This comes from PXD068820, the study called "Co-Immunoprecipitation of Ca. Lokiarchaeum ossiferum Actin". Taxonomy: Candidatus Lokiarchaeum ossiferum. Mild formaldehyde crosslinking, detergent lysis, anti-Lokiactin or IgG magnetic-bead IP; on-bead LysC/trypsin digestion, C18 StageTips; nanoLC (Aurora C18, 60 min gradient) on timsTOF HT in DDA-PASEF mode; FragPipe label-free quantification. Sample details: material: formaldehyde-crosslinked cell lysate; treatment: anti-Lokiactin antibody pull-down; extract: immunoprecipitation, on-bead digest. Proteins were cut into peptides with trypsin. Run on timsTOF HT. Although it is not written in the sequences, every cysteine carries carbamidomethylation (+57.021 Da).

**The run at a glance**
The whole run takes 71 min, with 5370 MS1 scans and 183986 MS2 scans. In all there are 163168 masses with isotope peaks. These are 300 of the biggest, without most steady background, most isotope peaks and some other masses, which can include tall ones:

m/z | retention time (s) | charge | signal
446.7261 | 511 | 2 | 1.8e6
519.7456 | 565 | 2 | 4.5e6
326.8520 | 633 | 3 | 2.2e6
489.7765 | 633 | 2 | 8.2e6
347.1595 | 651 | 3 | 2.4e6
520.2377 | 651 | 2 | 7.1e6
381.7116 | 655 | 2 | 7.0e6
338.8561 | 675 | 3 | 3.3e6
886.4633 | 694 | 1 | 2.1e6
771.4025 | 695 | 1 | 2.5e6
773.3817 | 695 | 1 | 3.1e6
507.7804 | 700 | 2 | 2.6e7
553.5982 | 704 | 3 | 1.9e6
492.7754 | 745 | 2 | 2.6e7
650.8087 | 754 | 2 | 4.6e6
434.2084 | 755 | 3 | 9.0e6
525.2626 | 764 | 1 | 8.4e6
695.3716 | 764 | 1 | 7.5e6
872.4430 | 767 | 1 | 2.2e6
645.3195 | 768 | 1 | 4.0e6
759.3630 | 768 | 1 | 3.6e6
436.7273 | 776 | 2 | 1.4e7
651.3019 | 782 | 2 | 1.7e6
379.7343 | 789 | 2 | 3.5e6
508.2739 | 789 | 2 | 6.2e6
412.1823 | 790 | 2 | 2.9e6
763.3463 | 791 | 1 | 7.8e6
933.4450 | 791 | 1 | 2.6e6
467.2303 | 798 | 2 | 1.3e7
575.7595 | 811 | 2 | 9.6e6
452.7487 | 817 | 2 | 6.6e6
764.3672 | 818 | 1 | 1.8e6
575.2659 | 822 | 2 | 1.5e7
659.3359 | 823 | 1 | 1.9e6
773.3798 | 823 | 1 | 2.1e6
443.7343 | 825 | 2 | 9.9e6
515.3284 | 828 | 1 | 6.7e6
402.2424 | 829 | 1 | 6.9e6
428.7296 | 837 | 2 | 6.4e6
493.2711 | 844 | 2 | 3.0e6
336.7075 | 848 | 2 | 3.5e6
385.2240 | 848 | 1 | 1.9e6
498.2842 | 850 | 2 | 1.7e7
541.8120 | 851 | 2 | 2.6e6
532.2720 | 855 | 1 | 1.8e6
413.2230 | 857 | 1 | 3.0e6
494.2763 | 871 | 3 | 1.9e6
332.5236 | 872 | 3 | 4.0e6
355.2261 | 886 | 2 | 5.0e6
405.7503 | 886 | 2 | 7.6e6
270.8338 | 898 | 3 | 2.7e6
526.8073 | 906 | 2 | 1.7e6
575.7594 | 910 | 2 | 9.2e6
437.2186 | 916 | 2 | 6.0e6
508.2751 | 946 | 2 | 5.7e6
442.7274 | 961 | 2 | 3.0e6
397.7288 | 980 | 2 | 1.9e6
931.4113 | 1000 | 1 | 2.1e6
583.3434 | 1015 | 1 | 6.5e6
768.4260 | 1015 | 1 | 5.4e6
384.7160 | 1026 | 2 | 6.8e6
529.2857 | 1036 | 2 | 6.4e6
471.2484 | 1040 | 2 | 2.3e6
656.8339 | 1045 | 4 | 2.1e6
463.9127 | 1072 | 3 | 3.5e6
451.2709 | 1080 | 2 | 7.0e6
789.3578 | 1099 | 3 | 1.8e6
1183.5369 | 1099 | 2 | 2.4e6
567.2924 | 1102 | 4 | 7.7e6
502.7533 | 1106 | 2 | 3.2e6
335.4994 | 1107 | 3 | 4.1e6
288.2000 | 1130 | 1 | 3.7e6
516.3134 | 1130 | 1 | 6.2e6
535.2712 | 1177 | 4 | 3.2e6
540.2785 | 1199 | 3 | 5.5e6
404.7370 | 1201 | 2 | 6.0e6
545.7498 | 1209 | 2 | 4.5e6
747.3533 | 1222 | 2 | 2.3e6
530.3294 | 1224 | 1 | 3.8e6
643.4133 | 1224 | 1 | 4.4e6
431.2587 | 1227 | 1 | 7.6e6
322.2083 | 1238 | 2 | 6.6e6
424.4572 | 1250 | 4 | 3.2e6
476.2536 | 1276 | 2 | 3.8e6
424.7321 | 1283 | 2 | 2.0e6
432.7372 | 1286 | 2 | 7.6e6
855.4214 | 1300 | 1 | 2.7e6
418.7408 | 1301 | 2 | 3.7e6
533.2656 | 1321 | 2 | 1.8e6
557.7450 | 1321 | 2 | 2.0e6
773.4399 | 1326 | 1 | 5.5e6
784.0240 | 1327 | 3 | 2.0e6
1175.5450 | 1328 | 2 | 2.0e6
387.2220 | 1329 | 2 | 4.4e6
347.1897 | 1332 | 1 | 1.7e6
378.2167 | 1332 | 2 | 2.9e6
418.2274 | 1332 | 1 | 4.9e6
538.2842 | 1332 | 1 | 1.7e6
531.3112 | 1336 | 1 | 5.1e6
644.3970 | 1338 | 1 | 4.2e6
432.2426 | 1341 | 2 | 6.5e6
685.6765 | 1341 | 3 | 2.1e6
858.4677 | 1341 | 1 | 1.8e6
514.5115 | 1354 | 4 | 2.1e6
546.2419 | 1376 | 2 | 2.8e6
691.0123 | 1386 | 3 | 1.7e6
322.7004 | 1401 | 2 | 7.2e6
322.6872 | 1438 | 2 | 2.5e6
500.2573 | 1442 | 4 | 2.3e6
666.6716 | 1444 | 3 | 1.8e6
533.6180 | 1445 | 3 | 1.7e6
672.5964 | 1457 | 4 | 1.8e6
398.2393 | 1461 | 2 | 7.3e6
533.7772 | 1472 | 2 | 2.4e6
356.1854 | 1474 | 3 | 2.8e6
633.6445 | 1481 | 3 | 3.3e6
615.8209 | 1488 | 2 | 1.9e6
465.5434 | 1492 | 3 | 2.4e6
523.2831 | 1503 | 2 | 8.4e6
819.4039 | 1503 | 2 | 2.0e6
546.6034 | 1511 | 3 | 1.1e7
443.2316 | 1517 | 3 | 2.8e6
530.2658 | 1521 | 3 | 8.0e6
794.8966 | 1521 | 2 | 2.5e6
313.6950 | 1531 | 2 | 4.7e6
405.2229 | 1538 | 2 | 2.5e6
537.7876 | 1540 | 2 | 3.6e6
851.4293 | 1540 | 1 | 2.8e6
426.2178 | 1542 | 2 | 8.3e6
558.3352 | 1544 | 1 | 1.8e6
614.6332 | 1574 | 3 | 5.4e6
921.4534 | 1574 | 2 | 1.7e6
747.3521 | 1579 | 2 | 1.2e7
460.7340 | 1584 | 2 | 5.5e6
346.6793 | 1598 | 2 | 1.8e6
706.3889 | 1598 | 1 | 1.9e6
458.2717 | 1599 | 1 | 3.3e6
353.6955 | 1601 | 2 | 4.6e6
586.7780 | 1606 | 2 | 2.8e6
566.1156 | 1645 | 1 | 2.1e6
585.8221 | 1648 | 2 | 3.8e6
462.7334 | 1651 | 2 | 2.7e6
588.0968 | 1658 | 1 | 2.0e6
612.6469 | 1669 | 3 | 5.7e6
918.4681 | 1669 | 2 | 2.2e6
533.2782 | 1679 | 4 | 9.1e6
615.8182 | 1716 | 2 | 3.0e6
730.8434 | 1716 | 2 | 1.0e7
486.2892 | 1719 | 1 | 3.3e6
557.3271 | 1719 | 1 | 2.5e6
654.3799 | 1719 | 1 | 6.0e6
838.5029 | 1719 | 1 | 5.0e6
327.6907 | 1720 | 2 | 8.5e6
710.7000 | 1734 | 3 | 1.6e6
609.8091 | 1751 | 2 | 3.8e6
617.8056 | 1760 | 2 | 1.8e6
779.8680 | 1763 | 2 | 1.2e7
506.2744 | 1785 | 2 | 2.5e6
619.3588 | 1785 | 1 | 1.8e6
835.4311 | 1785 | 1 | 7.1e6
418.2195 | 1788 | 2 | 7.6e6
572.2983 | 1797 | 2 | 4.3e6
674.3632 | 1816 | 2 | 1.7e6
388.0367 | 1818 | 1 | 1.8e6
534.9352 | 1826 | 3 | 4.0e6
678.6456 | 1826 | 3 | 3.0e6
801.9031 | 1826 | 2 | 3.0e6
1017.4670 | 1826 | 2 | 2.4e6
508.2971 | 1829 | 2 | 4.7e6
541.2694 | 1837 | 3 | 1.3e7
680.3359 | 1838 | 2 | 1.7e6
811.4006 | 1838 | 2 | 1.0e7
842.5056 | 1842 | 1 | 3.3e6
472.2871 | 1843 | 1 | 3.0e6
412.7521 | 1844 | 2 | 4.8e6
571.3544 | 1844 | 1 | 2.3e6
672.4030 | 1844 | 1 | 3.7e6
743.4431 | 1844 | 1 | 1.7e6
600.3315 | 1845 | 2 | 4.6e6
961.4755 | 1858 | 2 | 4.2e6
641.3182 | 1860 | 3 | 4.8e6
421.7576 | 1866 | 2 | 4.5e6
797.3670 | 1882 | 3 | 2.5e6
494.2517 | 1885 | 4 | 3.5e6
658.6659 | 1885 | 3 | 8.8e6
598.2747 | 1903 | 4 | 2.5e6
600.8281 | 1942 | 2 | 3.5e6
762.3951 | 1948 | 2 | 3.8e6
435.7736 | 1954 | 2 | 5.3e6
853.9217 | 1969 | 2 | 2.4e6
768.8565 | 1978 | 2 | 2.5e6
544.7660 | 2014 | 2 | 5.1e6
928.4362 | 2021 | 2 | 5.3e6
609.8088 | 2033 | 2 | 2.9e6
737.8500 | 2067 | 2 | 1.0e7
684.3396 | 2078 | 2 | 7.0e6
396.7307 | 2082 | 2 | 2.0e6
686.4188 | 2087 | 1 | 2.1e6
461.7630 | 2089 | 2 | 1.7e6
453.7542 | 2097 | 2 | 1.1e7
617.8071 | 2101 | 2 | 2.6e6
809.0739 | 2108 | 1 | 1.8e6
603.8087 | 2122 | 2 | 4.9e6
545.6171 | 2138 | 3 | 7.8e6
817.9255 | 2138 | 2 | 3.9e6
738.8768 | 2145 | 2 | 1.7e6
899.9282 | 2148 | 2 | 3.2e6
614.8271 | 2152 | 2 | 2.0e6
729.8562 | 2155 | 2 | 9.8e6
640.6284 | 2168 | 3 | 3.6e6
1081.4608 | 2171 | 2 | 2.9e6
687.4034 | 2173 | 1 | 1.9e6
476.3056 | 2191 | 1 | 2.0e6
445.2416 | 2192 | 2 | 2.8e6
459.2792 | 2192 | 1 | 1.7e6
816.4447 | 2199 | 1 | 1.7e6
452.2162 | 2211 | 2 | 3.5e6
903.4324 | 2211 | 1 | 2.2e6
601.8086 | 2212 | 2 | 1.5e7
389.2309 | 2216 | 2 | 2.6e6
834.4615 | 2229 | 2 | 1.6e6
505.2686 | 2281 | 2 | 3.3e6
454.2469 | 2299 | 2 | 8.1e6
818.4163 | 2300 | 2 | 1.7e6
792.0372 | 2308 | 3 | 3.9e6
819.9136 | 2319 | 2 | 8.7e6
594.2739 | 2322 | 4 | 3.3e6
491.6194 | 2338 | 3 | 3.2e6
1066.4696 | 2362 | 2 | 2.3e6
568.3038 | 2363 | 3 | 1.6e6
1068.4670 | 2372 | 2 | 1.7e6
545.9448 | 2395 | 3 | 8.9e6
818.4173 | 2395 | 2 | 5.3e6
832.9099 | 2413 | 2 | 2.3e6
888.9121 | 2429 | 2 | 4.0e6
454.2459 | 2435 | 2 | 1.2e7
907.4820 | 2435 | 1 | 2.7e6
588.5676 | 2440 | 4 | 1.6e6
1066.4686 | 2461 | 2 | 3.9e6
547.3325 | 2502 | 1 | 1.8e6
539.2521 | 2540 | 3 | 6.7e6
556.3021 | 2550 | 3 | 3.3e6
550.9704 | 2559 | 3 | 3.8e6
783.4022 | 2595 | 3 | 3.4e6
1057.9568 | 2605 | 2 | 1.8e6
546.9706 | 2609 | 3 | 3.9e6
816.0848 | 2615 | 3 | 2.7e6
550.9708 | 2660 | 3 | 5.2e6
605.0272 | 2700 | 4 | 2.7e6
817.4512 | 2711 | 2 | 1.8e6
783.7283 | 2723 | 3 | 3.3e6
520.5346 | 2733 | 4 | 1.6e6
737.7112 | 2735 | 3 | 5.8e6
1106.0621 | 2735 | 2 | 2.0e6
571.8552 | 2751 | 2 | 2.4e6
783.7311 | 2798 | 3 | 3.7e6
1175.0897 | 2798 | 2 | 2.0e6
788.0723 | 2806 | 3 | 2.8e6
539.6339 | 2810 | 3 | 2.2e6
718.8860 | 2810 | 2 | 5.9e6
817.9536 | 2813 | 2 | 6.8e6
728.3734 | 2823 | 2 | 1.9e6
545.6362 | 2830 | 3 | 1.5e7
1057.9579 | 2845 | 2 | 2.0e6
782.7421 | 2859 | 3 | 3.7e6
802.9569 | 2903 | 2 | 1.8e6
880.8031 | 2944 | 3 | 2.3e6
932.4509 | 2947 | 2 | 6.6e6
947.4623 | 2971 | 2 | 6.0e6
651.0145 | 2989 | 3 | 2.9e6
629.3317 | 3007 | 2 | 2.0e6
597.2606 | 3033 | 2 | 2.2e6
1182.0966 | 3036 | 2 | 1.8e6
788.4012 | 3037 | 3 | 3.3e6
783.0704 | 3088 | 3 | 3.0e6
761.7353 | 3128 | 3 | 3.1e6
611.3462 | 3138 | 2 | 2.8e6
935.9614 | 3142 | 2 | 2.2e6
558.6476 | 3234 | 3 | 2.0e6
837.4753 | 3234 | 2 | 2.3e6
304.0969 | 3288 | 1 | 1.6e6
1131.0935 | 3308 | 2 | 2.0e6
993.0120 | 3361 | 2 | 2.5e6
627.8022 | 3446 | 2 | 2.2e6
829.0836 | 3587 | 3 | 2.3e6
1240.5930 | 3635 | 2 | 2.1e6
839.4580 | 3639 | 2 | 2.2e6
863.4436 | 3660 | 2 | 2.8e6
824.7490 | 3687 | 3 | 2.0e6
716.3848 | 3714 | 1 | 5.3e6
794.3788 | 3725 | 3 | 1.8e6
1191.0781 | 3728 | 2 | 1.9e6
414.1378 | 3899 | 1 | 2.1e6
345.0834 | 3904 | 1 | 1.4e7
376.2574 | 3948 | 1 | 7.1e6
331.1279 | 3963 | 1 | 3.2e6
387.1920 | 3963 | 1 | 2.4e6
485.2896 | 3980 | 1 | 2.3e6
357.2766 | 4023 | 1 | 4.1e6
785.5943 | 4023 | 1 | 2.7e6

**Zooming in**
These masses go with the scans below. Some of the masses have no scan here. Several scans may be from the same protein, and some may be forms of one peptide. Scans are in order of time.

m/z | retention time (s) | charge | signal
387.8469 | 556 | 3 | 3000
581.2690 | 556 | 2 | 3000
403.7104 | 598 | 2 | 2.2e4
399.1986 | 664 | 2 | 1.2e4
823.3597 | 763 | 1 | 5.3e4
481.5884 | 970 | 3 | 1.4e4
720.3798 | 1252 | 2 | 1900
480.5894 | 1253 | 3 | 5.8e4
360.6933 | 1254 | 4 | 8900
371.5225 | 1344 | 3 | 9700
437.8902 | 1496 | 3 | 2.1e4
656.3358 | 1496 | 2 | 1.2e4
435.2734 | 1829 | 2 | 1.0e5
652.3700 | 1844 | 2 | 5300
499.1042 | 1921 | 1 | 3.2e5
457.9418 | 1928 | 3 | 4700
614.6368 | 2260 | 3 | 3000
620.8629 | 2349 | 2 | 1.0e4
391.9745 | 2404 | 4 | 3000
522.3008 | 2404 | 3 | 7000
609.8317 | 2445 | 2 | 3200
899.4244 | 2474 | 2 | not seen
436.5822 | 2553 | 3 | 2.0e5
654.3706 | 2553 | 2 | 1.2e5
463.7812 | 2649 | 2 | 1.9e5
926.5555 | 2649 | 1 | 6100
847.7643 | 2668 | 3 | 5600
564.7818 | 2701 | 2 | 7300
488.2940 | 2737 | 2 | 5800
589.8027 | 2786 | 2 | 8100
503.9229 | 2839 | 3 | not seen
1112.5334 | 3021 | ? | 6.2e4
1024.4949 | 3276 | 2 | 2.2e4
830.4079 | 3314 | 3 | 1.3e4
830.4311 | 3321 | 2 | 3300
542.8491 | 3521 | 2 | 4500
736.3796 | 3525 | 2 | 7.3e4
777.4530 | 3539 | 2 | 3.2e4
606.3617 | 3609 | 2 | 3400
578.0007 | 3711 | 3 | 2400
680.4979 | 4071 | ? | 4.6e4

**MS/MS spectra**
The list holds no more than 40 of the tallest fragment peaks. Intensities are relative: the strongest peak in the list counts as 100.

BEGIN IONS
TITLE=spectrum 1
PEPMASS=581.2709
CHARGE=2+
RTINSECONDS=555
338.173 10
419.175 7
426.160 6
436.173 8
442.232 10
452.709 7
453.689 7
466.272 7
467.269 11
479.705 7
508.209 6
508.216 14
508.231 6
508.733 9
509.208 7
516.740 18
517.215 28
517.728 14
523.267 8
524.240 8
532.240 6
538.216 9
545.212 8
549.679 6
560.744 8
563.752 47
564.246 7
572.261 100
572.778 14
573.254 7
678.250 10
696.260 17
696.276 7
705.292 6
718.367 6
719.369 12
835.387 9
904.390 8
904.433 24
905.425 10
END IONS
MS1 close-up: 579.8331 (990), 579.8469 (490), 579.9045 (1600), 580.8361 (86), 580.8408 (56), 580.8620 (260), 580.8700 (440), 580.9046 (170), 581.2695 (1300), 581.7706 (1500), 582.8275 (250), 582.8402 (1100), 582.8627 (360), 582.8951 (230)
Best match: EQADHDYRK
Match probability: 65%
Next best: another sequence or form 35%
Peak annotations: 426.160 b4-18; 452.709 y7(2+); 466.272 y3; 508.216 b8(2+); 508.231 y8-17(2+); 516.740 y8(2+); 572.261 parent-18(2+); 678.250 b6-18; 696.260 b6; 718.367 y5; 904.433 y7

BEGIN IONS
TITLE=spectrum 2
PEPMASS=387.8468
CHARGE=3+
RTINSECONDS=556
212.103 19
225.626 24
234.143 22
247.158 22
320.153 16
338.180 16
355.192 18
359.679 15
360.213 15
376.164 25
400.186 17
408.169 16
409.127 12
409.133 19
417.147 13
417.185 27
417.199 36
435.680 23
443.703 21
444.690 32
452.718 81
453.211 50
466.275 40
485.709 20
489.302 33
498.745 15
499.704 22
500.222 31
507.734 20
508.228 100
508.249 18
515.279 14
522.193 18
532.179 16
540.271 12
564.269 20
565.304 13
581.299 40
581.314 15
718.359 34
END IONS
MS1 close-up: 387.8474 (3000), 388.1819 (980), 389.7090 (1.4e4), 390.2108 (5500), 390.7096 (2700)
Best match: EQADHDYRK
Match probability: 90%
Next best: none close
Peak annotations: 359.679 y5(2+); 417.199 y6(2+); 443.703 y7-18(2+); 452.718 y7(2+); 466.275 y3; 499.704 b8-17(2+); 507.734 y8-18(2+); 508.228 y8-17(2+); 564.269 y4-17; 581.299 y4; 718.359 y5

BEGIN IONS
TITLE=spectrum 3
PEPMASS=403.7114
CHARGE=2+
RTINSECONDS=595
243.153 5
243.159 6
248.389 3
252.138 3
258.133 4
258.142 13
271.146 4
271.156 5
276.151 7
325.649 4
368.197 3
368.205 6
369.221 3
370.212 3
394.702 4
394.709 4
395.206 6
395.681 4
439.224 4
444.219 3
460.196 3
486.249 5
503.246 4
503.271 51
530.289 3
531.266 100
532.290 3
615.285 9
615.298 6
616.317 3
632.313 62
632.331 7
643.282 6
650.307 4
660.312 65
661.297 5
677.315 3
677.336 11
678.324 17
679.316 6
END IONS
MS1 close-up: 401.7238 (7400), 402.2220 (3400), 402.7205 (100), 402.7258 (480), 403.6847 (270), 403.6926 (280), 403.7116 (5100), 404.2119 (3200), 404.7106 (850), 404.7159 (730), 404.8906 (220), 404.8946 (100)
Best match: RGGPYEK
Match probability: 85%
Next best: another sequence or form 15%
Peak annotations: 243.159 a3; 258.142 y2-18; 271.156 b3; 276.151 y2; 368.205 b4; 394.709 parent-18(2+); 439.224 y3; 503.271 a5; 531.266 b5; 632.313 y6-18; 643.282 b6-17; 650.307 y6; 660.312 b6

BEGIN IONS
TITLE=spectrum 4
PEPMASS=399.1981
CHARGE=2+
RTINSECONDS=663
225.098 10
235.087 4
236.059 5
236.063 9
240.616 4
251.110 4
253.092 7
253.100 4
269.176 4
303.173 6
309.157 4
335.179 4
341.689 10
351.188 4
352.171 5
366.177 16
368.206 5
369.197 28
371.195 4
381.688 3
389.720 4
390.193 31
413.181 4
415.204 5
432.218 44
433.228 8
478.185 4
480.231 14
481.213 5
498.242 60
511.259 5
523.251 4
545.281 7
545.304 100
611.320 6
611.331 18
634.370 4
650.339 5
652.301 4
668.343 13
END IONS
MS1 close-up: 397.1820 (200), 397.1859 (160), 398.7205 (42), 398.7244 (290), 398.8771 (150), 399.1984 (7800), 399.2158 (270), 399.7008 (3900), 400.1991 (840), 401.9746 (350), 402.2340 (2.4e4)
Best match: EGIEGHR
Match probability: 98%
Next best: none close
Peak annotations: 240.616 y4-18(2+); 351.188 y3-18; 352.171 y3-17; 369.197 y3; 390.193 parent-18(2+); 480.231 y4-18; 481.213 y4-17; 498.242 y4; 611.331 y5; 650.339 y6-18; 668.343 y6

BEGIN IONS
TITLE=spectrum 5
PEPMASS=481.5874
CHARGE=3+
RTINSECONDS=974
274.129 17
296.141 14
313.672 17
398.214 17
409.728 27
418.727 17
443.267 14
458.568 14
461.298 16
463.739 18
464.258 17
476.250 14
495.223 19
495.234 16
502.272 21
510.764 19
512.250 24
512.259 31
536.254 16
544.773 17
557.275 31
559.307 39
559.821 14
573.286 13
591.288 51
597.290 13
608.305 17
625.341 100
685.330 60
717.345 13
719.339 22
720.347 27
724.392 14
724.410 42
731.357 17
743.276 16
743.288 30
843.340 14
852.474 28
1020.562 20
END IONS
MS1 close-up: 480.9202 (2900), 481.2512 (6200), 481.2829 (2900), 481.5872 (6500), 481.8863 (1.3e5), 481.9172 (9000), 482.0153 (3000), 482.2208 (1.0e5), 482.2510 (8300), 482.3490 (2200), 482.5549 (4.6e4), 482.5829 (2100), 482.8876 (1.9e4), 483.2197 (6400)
Best match: THSPPAQVINHGGK
Match probability: 98%
Next best: none close
Peak annotations: 398.214 y4; 464.258 int VINH; 495.234 y5-17; 502.272 y10-17(2+); 512.259 y5; 559.307 y11(2+); 573.286 b6-18; 591.288 b6; 608.305 y6-17; 625.341 y6; 719.339 b7; 724.410 y7; 852.474 y8; 1020.562 y10

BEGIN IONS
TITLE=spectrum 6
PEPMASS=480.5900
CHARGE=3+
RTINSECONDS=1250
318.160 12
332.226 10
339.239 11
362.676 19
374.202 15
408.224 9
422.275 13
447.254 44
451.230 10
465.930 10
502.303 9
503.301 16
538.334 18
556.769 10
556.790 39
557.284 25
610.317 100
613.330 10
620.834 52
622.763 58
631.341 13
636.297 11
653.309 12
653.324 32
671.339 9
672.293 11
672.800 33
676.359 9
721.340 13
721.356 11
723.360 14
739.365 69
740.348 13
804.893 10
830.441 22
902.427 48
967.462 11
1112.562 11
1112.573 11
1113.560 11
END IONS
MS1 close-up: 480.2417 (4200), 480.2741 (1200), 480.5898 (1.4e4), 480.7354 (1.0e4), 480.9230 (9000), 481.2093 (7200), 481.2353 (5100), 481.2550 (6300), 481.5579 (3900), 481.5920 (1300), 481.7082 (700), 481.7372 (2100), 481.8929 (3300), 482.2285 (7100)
Best match: AQKPIYEYDGKK
Match probability: 99%
Next best: none close
Peak annotations: 332.226 y3; 339.239 int KPI; 408.224 b4-17; 447.254 y4; 502.303 int KPIY; 538.334 b5; 556.790 y9(2+); 610.317 y5; 620.834 y10(2+); 676.359 y11-17(2+); 721.356 y6-18; 739.365 y6; 830.441 b7; 902.427 y7; 1112.562 y9; 1113.560 y9 13C

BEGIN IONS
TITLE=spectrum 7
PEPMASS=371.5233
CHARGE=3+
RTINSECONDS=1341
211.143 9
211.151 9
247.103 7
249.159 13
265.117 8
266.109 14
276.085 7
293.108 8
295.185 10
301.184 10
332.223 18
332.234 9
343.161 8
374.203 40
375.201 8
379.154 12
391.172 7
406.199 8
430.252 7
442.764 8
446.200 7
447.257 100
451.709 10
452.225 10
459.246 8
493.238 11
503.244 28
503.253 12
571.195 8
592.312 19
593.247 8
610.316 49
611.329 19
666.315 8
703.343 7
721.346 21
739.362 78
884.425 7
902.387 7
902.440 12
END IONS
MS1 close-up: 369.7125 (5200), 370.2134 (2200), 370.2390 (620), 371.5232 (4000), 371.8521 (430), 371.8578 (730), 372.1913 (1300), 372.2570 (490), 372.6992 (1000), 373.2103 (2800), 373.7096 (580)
Relative to scan 6, the neutral mass is about 327.20 Da lighter. The peaks in common include scan 6's y3, y4, y5, y6 and y7. Shifted by that mass: scan 6's b7 to 503.253 (b4 here).
Best match: PIYEYDGKK
Match probability: 98%
Next best: none close
Peak annotations: 211.143 b2; 332.234 y3; 374.203 b3; 406.199 int IYE; 447.257 y4; 451.709 y7(2+); 503.253 b4; 592.312 y5-18; 610.316 y5; 666.315 b5; 721.346 y6-18; 739.362 y6; 884.425 y7-18; 902.440 y7

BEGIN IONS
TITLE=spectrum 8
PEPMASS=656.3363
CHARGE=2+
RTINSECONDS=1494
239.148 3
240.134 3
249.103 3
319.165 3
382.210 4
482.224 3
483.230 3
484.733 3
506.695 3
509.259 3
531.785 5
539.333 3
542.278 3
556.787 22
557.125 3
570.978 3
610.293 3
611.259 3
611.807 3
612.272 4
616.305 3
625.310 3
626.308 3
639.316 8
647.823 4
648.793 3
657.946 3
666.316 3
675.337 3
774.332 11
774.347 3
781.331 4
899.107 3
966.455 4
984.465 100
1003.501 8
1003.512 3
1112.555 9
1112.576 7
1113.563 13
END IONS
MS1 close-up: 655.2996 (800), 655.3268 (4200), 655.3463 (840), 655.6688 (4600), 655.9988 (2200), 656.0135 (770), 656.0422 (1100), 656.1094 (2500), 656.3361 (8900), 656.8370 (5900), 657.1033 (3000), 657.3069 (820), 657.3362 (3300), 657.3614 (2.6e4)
Against scan 6, this peptide measures about 128.09 Da lighter. Moved by the same mass, divided by the ion's charge: scan 6's y4 to 319.165 (y3 here), y5 to 482.224 (y4 here), y7 to 774.332 (y6 here), y9 to 984.465 (y8 here), y10(2+) to 556.787 (y9(2+) here).
Best match: AQKPIYEYDGK
Match probability: 99%
Next best: none close
Peak annotations: 319.165 y3; 482.224 y4; 556.787 y9(2+); 611.259 y5; 611.807 y10-18(2+); 647.823 parent-17(2+); 666.316 int PIYEY; 774.332 y6; 966.455 y8-18; 984.465 y8; 1112.555 y9

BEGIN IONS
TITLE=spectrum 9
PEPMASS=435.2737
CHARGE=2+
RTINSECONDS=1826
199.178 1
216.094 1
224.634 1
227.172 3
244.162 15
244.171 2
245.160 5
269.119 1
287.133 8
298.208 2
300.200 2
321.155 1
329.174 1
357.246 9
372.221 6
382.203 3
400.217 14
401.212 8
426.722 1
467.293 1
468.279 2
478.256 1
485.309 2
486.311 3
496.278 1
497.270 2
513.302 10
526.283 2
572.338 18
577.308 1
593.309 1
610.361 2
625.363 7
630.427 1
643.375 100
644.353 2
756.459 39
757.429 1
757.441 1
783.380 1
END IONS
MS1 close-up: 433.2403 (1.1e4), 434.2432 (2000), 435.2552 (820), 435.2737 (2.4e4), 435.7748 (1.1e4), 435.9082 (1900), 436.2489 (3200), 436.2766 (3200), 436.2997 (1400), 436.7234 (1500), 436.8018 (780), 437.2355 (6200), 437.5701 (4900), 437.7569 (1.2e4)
Best match: LLASQIPK
Match probability: 99%
Next best: none close
Peak annotations: 199.178 a2; 227.172 b2; 244.162 y2; 287.133 int ASQ; 298.208 b3; 357.246 y3; 400.217 int LASQ; 467.293 y4-18; 468.279 y4-17; 485.309 y4; 496.278 b5-17; 513.302 b5; 572.338 y5; 625.363 y6-18; 643.375 y6; 756.459 y7

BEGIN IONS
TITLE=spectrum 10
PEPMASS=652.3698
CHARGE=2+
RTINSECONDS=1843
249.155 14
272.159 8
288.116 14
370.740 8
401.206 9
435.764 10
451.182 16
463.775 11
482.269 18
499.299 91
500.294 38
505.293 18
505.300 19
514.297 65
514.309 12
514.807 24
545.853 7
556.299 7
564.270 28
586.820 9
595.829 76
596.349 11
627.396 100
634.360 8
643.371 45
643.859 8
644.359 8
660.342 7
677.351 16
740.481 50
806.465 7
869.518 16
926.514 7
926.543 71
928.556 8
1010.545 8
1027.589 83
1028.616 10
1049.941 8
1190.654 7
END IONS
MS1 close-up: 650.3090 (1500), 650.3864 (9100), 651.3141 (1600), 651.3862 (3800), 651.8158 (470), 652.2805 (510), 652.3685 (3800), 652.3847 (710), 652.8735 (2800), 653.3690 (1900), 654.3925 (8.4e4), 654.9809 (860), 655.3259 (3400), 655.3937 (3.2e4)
Best match: IYTGEIKPNIR
Match probability: 99%
Next best: none close
Peak annotations: 249.155 a2; 288.116 int TGE; 370.740 y6(2+); 401.206 int TGEI; 451.182 int YTGE; 463.775 y8(2+); 482.269 y4-17; 499.299 y4; 505.293 y9-18(2+); 514.297 y9(2+); 564.270 b5; 586.820 y10-18(2+); 595.829 y10(2+); 627.396 y5; 643.371 parent-18(2+); 643.859 parent-17(2+); 644.359 parent-17(2+) 13C; 677.351 b6; 740.481 y6; 869.518 y7; 926.543 y8; 1027.589 y9; 1190.654 y10

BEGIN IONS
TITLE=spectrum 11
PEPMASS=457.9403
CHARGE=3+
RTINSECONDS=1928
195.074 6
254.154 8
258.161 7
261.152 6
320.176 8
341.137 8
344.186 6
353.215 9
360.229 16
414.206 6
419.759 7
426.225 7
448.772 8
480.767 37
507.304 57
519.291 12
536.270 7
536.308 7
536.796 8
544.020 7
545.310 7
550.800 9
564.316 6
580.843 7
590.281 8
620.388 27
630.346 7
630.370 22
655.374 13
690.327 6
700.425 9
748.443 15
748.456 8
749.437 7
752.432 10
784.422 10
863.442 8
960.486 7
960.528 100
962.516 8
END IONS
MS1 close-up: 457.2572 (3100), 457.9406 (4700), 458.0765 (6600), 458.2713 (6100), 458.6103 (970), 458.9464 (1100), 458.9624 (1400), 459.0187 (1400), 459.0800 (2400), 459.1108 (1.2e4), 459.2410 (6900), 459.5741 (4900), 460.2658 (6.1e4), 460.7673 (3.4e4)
Best match: LVAKPDQLFGKR
Match probability: 90%
Next best: none close
Peak annotations: 254.154 y4(2+); 480.767 y8(2+); 507.304 y4; 620.388 y5; 748.443 y6; 752.432 b7; 960.528 y8

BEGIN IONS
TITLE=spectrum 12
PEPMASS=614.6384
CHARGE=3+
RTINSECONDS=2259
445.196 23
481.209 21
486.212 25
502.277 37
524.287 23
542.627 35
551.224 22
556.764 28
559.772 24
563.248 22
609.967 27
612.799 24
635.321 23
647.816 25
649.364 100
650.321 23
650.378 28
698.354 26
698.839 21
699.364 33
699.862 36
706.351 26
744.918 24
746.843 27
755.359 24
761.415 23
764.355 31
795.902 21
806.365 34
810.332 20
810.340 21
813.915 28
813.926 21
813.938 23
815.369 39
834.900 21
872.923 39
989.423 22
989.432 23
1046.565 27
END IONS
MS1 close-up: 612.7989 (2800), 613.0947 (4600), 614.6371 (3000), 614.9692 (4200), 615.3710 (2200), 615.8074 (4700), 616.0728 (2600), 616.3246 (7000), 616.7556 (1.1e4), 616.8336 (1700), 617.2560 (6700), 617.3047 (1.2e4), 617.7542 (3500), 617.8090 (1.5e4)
Best match: ESVEVHDPNSVNFLQK
Match probability: 60%
Next best: another sequence or form 40%
Peak annotations: 445.196 b4; 649.364 y5; 699.364 y12(2+); 699.862 y12(2+) 13C; 755.359 y13-17(2+); 989.432 b9-18; 1046.565 y9

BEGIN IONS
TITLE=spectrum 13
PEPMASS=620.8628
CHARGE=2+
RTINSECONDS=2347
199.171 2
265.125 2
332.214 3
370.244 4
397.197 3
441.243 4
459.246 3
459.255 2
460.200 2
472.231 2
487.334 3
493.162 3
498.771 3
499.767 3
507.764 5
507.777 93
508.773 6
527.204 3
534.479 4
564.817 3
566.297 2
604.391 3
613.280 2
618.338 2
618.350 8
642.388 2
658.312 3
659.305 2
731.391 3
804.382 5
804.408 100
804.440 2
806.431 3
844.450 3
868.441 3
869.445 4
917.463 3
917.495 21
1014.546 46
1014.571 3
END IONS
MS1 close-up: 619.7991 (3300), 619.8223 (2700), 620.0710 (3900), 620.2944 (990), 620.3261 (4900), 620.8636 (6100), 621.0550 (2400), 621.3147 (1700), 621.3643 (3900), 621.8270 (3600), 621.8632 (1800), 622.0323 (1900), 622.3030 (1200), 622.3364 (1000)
Best match: LIPIGETEQIK
Match probability: 90%
Next best: none close
Peak annotations: 370.244 y3-18; 459.255 y8(2+); 498.771 y9-18(2+); 507.777 y9(2+); 618.350 y5; 804.408 y7; 917.495 y8; 1014.546 y9

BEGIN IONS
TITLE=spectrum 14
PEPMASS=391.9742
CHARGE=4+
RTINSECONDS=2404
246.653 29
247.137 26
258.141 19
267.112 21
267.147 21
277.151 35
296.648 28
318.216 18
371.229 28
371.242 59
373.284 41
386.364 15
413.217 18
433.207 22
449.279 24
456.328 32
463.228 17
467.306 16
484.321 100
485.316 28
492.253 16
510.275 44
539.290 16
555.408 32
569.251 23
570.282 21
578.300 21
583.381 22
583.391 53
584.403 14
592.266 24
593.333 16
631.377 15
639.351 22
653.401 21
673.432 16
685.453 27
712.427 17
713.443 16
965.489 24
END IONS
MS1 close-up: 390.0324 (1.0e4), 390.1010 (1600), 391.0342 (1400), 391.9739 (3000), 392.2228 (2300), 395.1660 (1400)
Best match: TRLLVEPFVPHEK
Match probability: 99%
Next best: none close
Peak annotations: 258.141 y2-18; 371.242 b3; 413.217 y3; 456.328 a4; 463.228 int VPHE; 467.306 b4-17; 484.321 b4; 492.253 y4-18; 510.275 y4; 583.391 b5; 712.427 b6; 965.489 y8-17

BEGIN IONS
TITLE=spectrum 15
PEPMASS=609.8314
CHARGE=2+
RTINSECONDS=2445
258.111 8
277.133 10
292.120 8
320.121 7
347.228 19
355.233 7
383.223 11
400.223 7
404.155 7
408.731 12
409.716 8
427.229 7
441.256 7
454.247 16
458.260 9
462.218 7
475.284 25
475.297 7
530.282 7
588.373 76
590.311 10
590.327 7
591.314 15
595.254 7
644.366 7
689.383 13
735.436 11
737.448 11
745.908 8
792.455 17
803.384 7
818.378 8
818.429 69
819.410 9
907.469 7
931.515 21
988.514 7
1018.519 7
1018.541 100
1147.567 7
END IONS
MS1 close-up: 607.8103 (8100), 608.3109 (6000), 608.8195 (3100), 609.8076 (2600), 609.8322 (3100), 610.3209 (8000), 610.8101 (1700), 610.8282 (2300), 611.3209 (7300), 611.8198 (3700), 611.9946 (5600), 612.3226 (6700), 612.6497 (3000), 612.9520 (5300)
Best match: SLSIEVQDSLK
Match probability: 98%
Next best: none close
Peak annotations: 347.228 y3; 409.716 y7(2+); 530.282 b5; 590.311 y5; 689.383 y6; 818.429 y7; 931.515 y8; 1018.541 y9

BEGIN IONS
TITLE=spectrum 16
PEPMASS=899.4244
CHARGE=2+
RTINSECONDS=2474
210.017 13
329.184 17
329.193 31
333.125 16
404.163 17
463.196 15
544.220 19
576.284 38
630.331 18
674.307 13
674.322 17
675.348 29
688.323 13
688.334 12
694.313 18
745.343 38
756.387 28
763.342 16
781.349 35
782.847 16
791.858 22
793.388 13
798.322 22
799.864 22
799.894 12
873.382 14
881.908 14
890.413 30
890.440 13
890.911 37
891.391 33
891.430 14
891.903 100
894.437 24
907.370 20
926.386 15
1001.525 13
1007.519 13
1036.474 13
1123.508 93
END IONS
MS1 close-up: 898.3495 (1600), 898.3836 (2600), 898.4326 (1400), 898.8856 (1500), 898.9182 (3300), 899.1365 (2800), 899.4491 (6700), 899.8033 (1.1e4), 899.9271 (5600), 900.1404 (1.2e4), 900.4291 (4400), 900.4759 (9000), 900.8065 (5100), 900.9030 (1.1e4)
Best match: NSFNLVSYQAEDTPGR
Match probability: 90%
Next best: none close
Peak annotations: 329.193 y3; 463.196 b4; 576.284 b5; 674.307 y6; 675.348 b6; 745.343 y7; 890.413 parent-18(2+); 890.911 parent-17(2+); 1036.474 y9; 1123.508 y10

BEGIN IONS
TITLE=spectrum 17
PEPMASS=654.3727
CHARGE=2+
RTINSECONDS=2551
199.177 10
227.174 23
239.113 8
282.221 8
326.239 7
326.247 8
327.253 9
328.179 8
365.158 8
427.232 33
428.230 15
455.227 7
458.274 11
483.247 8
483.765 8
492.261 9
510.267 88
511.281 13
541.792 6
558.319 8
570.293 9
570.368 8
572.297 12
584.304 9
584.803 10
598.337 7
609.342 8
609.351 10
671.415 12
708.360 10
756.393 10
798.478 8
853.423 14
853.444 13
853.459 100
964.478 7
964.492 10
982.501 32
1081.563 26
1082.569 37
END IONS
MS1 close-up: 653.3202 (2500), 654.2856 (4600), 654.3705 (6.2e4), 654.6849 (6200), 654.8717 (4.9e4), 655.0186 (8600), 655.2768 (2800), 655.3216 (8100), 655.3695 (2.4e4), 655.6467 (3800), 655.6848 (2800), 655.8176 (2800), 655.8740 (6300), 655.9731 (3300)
Best match: LLVEPFVPHEK
Match probability: 99%
Next best: none close
Peak annotations: 199.177 a2; 227.174 b2; 326.247 b3; 427.232 y7(2+); 483.247 y8-17(2+); 492.261 y4-18; 510.267 y4; 609.342 y5; 756.393 y6; 798.478 b7; 853.459 y7; 964.492 y8-18; 982.501 y8; 1081.563 y9

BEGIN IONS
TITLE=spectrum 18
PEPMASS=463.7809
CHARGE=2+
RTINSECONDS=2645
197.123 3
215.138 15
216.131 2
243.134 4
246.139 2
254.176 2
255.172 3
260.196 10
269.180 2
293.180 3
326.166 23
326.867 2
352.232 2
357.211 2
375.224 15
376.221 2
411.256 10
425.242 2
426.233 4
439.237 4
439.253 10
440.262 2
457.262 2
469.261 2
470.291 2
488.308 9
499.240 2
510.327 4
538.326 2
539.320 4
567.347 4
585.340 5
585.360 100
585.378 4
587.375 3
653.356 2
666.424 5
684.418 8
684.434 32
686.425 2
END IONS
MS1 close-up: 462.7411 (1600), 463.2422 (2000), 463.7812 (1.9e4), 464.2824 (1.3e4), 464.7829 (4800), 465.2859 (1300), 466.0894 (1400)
Best match: EIVPLDLK
Match probability: 99%
Next best: none close
Peak annotations: 215.138 a2; 243.134 b2; 260.196 y2; 293.180 y5(2+); 357.211 y3-18; 375.224 y3; 425.242 int VPLD; 439.253 b4; 470.291 y4-18; 488.308 y4; 567.347 y5-18; 585.360 y5; 666.424 y6-18; 684.434 y6

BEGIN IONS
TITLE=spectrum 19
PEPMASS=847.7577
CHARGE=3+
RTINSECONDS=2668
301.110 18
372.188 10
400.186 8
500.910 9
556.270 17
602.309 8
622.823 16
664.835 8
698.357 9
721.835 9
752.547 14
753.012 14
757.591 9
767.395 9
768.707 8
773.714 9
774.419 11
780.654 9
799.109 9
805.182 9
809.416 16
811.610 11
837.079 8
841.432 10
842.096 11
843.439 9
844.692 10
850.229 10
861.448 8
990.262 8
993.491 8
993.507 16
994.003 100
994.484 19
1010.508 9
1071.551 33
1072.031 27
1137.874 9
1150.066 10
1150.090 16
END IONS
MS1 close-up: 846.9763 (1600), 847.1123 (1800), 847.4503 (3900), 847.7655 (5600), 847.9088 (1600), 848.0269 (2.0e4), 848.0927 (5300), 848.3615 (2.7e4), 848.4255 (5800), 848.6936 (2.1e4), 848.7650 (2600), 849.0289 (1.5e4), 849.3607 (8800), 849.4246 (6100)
Best match: DQGVGVPQNVHQHIFEPYFTTK
Match probability: 60%
Next best: another sequence or form 40%
Peak annotations: 301.110 b3; 372.188 a4; 400.186 b4; 556.270 b6; 842.096 parent-17(3+); 993.491 y16(2+); 994.484 b10; 1071.551 y18(2+)

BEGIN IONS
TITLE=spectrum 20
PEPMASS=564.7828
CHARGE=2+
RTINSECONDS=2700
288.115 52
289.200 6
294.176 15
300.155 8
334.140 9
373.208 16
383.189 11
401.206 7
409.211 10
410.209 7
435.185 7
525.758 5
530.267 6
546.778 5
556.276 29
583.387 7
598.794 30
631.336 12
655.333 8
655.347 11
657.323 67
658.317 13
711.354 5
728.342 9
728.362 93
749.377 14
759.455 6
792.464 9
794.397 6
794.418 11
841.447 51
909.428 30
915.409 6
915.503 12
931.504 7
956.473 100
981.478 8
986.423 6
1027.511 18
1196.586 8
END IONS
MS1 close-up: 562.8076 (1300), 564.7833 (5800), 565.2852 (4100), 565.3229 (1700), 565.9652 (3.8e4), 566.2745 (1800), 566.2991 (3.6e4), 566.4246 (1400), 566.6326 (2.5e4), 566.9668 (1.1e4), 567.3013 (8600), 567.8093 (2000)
Best match: TADLATFDFK
Match probability: 99%
Next best: none close
Peak annotations: 288.115 b3; 300.155 int ADL; 373.208 a4; 383.189 b4-18; 401.206 b4; 409.211 y3; 435.185 int ATFD; 556.276 y4; 657.323 y5; 728.362 y6; 841.447 y7; 956.473 y8; 1027.511 y9

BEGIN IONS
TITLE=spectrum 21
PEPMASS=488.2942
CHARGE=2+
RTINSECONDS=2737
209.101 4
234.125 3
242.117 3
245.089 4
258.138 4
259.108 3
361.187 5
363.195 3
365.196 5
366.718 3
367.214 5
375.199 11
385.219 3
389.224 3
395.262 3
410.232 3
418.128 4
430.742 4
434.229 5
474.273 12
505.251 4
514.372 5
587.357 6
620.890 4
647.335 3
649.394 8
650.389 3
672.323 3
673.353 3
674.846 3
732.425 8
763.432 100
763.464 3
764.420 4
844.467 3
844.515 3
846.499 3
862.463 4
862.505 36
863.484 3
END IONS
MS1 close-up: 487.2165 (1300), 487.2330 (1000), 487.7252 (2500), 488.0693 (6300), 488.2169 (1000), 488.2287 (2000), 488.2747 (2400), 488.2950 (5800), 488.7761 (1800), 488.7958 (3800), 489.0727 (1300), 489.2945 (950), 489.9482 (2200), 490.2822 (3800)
Best match: IVNFLIEK
Match probability: 95%
Next best: none close
Peak annotations: 361.187 int VNF; 474.273 b4; 587.357 b5; 649.394 y5; 763.432 y6; 862.505 y7

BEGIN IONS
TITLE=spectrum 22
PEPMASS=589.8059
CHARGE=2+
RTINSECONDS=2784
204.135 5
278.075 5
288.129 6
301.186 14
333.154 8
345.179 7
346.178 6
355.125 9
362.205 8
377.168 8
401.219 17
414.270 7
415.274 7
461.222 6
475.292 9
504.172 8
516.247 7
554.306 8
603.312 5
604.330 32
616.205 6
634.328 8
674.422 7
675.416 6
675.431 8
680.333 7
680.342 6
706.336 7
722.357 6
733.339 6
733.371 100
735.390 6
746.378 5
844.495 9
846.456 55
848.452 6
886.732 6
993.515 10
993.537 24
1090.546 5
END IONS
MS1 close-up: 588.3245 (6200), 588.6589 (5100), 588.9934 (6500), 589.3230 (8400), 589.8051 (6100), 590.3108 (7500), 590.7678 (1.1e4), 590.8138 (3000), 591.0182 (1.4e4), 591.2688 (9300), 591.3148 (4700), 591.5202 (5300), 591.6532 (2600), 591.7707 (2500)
Best match: ANFLEELQSK
Match probability: 99%
Next best: none close
Peak annotations: 333.154 b3; 345.179 y3-17; 362.205 y3; 475.292 y4; 604.330 y5; 733.371 y6; 846.456 y7; 993.515 y8; 1090.546 y9-17

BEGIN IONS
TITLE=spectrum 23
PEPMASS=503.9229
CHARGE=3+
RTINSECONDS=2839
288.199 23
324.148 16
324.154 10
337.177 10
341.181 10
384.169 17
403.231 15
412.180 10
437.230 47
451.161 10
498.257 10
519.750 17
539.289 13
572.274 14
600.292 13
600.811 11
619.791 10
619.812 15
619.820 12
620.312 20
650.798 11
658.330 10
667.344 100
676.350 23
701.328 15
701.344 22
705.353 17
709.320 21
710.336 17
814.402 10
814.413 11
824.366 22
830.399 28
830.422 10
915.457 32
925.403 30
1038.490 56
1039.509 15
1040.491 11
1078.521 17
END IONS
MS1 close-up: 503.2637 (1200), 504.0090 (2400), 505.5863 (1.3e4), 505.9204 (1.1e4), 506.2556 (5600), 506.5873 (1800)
Best match: TGISILTDHDYFK
Match probability: 99%
Next best: none close
Peak annotations: 341.181 b4-18; 498.257 parent-17(3+); 519.750 y8(2+); 572.274 y4; 619.812 y10(2+); 620.312 y10(2+) 13C; 667.344 y11-18(2+); 676.350 y11(2+); 709.320 y5; 824.366 y6; 925.403 y7; 1038.490 y8

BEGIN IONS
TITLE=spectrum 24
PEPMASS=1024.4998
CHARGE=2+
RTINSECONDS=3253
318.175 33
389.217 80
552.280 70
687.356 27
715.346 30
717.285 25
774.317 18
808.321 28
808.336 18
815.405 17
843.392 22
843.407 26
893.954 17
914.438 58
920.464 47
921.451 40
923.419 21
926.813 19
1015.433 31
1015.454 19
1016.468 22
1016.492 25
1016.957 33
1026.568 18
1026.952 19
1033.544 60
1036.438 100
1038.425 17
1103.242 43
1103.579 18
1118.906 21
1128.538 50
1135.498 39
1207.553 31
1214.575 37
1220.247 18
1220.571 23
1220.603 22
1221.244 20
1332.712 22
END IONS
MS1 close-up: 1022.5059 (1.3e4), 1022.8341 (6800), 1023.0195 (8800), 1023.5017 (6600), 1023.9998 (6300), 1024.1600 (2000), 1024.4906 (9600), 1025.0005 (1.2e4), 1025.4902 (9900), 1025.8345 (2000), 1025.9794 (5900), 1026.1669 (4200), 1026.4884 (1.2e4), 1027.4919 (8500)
Best match: FNYYEGAGILGNTTQMIR
Match probability: 90%
Next best: none close
Peak annotations: 717.285 b5; 774.317 b6; 893.954 y16(2+); 920.464 y8; 1015.454 b9; 1033.544 y9; 1128.538 b10

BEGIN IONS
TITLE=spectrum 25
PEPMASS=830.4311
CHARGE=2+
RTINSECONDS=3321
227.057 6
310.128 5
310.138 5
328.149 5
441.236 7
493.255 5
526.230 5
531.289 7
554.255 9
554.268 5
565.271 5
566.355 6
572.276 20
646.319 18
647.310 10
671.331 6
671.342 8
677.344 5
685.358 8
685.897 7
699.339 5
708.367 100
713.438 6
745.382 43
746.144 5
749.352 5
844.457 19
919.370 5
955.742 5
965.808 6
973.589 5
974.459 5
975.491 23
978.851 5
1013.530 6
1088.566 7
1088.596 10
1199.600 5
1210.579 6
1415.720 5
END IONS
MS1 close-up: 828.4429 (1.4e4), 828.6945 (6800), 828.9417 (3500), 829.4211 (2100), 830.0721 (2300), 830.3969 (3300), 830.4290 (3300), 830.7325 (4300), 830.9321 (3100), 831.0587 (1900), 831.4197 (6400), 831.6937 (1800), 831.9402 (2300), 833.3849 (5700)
Best match: MIPTEIMVVDIDQR
Match probability: 99%
Next best: none close
Peak annotations: 310.138 int PTE-18; 328.149 int PTE; 441.236 int IPTE; 531.289 y4; 554.268 b5-18; 572.276 b5; 646.319 y5; 671.342 int PTEIMV; 685.358 b6; 708.367 y12(2+); 745.382 y6; 844.457 y7; 975.491 y8; 1088.566 y9; 1199.600 y10-18; 1415.720 y12

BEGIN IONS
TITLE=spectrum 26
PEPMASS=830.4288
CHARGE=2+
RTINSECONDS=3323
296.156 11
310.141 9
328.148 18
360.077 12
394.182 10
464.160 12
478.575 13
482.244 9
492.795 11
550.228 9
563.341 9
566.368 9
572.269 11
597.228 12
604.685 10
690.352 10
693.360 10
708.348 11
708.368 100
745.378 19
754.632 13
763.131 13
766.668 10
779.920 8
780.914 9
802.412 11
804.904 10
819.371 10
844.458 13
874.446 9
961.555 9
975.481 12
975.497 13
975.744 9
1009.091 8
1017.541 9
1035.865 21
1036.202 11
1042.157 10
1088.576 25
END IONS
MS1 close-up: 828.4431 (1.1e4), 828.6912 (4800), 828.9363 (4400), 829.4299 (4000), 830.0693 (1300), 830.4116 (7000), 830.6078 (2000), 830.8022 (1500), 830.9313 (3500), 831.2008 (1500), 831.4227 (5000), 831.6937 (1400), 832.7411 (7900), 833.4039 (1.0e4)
The same precursor as scan 25 and at about the same time. The peaks in common include that scan's b5, y6, y7, y8, y9 and y12(2+).
Best match: MIPTEIMVVDIDQR
Match probability: 90%
Next best: none close
Peak annotations: 572.269 b5; 708.368 y12(2+); 745.378 y6; 844.458 y7; 975.497 y8; 1088.576 y9

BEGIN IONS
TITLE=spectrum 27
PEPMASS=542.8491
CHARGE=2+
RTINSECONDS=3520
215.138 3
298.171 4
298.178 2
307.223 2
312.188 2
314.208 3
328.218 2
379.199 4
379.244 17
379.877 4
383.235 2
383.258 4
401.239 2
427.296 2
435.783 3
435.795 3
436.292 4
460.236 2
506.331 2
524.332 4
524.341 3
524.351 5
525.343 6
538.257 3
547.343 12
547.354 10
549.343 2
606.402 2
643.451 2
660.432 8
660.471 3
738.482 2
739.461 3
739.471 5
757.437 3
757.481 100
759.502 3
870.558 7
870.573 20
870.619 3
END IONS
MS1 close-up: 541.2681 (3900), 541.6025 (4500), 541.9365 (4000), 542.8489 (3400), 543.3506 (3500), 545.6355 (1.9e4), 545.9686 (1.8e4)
Best match: TLLPISLLSK
Match probability: 99%
Next best: none close
Peak annotations: 215.138 b2; 298.178 int PIS; 314.208 int ISL; 328.218 b3; 379.244 y7(2+); 401.239 int SLLS; 435.783 y8(2+); 524.341 int PISLL; 547.343 y5; 660.432 y6; 738.482 b7; 739.471 y7-18; 757.481 y7; 870.573 y8

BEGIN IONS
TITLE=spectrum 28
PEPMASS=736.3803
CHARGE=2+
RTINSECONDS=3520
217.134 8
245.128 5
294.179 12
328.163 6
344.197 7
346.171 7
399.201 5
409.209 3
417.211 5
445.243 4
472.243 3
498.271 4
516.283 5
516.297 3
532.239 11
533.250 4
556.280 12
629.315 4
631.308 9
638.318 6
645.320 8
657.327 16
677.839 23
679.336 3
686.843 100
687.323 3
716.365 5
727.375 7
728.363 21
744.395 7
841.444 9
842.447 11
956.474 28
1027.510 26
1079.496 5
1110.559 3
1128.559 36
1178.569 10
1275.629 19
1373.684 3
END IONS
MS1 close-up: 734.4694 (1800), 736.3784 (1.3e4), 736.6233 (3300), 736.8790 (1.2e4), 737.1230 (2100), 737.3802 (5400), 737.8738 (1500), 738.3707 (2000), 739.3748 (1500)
Compared with scan 20, this peptide measures about 343.20 Da heavier. Shared peaks include that scan's y3, y4, y5, y6, y7, y8 and y9. Moved by the same mass: scan 20's b3 to 631.308 (b6 here), b4 to 744.395 (b7 here).
Best match: VPFTADLATFDFK
Match probability: 99%
Next best: none close
Peak annotations: 217.134 int PF-28; 245.128 int PF; 294.179 y2; 344.197 b3; 409.209 y3; 417.211 int PFTA; 445.243 b4; 498.271 b5-18; 516.283 b5; 532.239 int PFTAD; 556.280 y4; 629.315 y11-18(2+); 631.308 b6; 638.318 y11(2+); 645.320 int PFTADL; 657.327 y5; 677.839 y12-18(2+); 686.843 y12(2+); 727.375 parent-18(2+); 728.363 y6; 744.395 b7; 841.444 y7; 956.474 y8; 1027.510 y9; 1128.559 y10; 1178.569 b11; 1275.629 y11

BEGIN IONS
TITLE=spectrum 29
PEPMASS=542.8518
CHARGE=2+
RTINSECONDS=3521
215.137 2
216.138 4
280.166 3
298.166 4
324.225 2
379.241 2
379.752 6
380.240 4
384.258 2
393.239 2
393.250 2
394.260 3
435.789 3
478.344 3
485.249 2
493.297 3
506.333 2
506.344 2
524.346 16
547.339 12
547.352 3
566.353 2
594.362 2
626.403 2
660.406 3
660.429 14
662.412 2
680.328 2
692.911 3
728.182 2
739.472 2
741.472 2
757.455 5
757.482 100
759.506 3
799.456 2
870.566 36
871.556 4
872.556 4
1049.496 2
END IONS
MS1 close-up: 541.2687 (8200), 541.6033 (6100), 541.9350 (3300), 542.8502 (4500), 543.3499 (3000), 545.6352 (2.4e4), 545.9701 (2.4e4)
The same precursor as scan 27 and at about the same time. Recurring here: that scan's b2, y5, y6, y7, y7(2+), y8 and y8(2+).
Best match: TLLPISLLSK
Match probability: 90%
Next best: none close
Peak annotations: 215.137 b2; 216.138 y2-18; 379.241 y7(2+); 435.789 y8(2+); 524.346 int PISLL; 547.339 y5; 660.429 y6; 739.472 y7-18; 757.482 y7; 870.566 y8

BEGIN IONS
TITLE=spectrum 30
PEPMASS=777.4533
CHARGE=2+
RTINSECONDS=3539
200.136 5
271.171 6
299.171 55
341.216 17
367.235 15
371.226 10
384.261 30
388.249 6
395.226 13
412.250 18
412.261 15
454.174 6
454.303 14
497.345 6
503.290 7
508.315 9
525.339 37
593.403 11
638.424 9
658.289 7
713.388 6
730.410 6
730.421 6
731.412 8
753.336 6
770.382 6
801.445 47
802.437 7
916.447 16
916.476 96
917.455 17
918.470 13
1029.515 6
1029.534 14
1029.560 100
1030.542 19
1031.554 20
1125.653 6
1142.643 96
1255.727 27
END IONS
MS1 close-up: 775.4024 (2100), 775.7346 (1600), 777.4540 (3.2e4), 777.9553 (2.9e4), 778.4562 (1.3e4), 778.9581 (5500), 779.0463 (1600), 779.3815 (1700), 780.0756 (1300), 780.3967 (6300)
Best match: ANLLLLDANLDQLK
Match probability: 99%
Next best: none close
Peak annotations: 299.171 b3; 341.216 int NLL; 371.226 y3-17; 395.226 b4-17; 454.303 int NLLL; 497.345 a5; 508.315 b5-17; 525.339 b5; 638.424 b6; 713.388 y6-17; 730.410 y6; 801.445 y7; 916.476 y8; 1029.560 y9; 1142.643 y10; 1255.727 y11

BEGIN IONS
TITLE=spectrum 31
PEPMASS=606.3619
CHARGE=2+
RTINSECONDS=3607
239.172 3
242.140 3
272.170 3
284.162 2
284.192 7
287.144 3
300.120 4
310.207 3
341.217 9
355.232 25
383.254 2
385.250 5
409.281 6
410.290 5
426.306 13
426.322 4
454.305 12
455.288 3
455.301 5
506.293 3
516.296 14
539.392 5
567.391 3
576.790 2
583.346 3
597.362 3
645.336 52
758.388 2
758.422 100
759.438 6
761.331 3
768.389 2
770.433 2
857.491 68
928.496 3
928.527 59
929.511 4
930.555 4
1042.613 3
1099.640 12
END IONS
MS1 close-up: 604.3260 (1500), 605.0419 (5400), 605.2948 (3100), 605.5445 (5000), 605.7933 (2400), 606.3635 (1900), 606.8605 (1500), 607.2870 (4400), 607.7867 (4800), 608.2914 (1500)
Best match: LGLAVIEMIPR
Match probability: 99%
Next best: none close
Peak annotations: 272.170 y2; 284.192 b3; 341.217 int GLAV; 355.232 b4; 385.250 y3; 426.306 a5; 454.305 b5; 516.296 y4; 539.392 a6; 567.391 b6; 597.362 parent-18(2+); 645.336 y5; 758.422 y6; 857.491 y7; 928.527 y8

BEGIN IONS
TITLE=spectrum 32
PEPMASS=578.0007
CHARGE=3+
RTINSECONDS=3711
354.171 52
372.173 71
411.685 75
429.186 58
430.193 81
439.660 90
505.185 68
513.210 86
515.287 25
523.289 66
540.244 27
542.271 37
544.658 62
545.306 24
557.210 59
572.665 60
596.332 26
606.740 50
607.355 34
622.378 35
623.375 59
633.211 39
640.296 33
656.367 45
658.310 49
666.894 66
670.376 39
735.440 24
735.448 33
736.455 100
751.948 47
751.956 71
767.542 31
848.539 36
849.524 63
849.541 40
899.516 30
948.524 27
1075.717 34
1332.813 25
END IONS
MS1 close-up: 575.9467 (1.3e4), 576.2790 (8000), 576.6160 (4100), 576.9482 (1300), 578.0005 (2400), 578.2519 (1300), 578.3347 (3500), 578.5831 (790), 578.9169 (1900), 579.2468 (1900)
Best match: TQGIEEILLIVGYRK
Match probability: 99%
Next best: none close
Peak annotations: 523.289 y4; 622.378 y5; 640.296 b6-18; 658.310 b6; 666.894 y11(2+); 735.448 y6; 751.948 y13(2+); 848.539 y7; 1332.813 y11

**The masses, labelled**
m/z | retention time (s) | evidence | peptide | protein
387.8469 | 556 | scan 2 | EQADHDYRK | Sensor histidine kinase RcsC (A0ABY6HV64)
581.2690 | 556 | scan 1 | EQADHDYRK (uncertain) | Sensor histidine kinase RcsC (A0ABY6HV64), if the peptide is right
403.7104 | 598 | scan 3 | RGGPYEK | ATP citrate synthase (A0ABY6HKG4)
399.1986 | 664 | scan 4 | EGIEGHR | N(4)-bis(Aminopropyl)spermidine synthase (A0ABY6HK21)
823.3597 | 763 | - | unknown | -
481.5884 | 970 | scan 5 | THSPPAQVINHGGK | Bifunctional protein GlmU (A0ABY6HJY3)
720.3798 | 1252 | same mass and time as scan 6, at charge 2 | AQKPIYEYDGKK | ATP citrate synthase (A0ABY6HKG4)
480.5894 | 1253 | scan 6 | AQKPIYEYDGKK | ATP citrate synthase (A0ABY6HKG4)
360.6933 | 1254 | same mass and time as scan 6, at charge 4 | AQKPIYEYDGKK | ATP citrate synthase (A0ABY6HKG4)
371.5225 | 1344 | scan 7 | PIYEYDGKK | ATP citrate synthase (A0ABY6HKG4)
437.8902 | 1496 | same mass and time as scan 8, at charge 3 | AQKPIYEYDGK | ATP citrate synthase (A0ABY6HKG4)
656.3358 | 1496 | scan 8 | AQKPIYEYDGK | ATP citrate synthase (A0ABY6HKG4)
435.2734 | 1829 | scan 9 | LLASQIPK | ATP citrate synthase (A0ABY6HKG4)
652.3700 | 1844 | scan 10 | IYTGEIKPNIR | N(4)-bis(Aminopropyl)spermidine synthase (A0ABY6HK21)
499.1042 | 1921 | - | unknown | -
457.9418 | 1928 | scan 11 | LVAKPDQLFGKR | ATP citrate synthase (A0ABY6HKG4)
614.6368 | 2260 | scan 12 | ESVEVHDPNSVNFLQK (uncertain) | THUMP domain-containing protein (A0ABY6HRJ9), if the peptide is right
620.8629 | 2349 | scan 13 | LIPIGETEQIK | N(4)-bis(Aminopropyl)spermidine synthase (A0ABY6HK21)
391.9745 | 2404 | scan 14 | TRLLVEPFVPHEK | ATP citrate synthase (A0ABY6HKG4)
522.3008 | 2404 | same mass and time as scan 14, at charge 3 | TRLLVEPFVPHEK | ATP citrate synthase (A0ABY6HKG4)
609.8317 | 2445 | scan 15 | SLSIEVQDSLK | Sensor histidine kinase RcsC (A0ABY6HV64)
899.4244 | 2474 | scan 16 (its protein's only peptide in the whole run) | NSFNLVSYQAEDTPGR | Ribonuclease J (A0ABY6HSI3) (rests on one peptide)
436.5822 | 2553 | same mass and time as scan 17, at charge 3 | LLVEPFVPHEK | ATP citrate synthase (A0ABY6HKG4)
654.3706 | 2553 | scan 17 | LLVEPFVPHEK | ATP citrate synthase (A0ABY6HKG4)
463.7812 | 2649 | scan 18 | EIVPLDLK | ATP citrate synthase (A0ABY6HKG4)
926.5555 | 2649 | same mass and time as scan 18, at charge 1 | EIVPLDLK | ATP citrate synthase (A0ABY6HKG4)
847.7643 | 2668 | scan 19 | DQGVGVPQNVHQHIFEPYFTTK (uncertain) | Sensor histidine kinase RcsC (A0ABY6HV64), if the peptide is right
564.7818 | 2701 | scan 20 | TADLATFDFK | ATP citrate synthase (A0ABY6HKG4)
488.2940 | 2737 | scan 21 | IVNFLIEK | N(4)-bis(Aminopropyl)spermidine synthase (A0ABY6HK21)
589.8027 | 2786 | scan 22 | ANFLEELQSK | N(4)-bis(Aminopropyl)spermidine synthase (A0ABY6HK21)
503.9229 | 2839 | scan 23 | TGISILTDHDYFK | THUMP domain-containing protein (A0ABY6HRJ9)
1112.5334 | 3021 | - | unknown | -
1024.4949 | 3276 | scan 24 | FNYYEGAGILGNTTQMIR | N(4)-bis(Aminopropyl)spermidine synthase (A0ABY6HK21)
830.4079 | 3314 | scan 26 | MIPTEIMVVDIDQR | N(4)-bis(Aminopropyl)spermidine synthase (A0ABY6HK21)
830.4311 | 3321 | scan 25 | MIPTEIMVVDIDQR | N(4)-bis(Aminopropyl)spermidine synthase (A0ABY6HK21)
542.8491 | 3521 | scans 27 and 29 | TLLPISLLSK | N(4)-bis(Aminopropyl)spermidine synthase (A0ABY6HK21)
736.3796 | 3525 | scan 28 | VPFTADLATFDFK | ATP citrate synthase (A0ABY6HKG4)
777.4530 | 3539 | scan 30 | ANLLLLDANLDQLK | ATP citrate synthase (A0ABY6HKG4)
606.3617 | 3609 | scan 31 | LGLAVIEMIPR | N(4)-bis(Aminopropyl)spermidine synthase (A0ABY6HK21)
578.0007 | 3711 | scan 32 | TQGIEEILLIVGYRK | Bifunctional protein GlmU (A0ABY6HJY3)
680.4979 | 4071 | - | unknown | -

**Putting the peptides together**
- Scans 2 and 15: 2 peptides of Sensor histidine kinase RcsC (NEF87_003571, A0ABY6HV64). These scans cover residues 122-130 and 208-218 of its 406 residues. Scans 1 and 19 may belong here too.
- Scans 3, 6, 7, 8, 9, 11, 14, 17, 18, 20, 28 and 30: 12 peptides of ATP citrate synthase (NEF87_000073, A0ABY6HKG4). These scans cover residues 2-21, 56-67, 70-83, 104-116, 153-165, 209-216 and 383-389 of its 427 residues.
- Scans 4, 10, 13, 21, 22, 24, 25, 26, 27, 29 and 31: 9 peptides of N(4)-bis(Aminopropyl)spermidine synthase (NEF87_000160, A0ABY6HK21). These scans cover residues 2-11, 16-22, 43-60, 184-197, 287-315, 336-346 and 356-366 of its 393 residues.
- Scans 5 and 32: 2 peptides of Bifunctional protein GlmU (NEF87_000117, A0ABY6HJY3). These scans cover residues 46-60 and 252-265 of its 442 residues.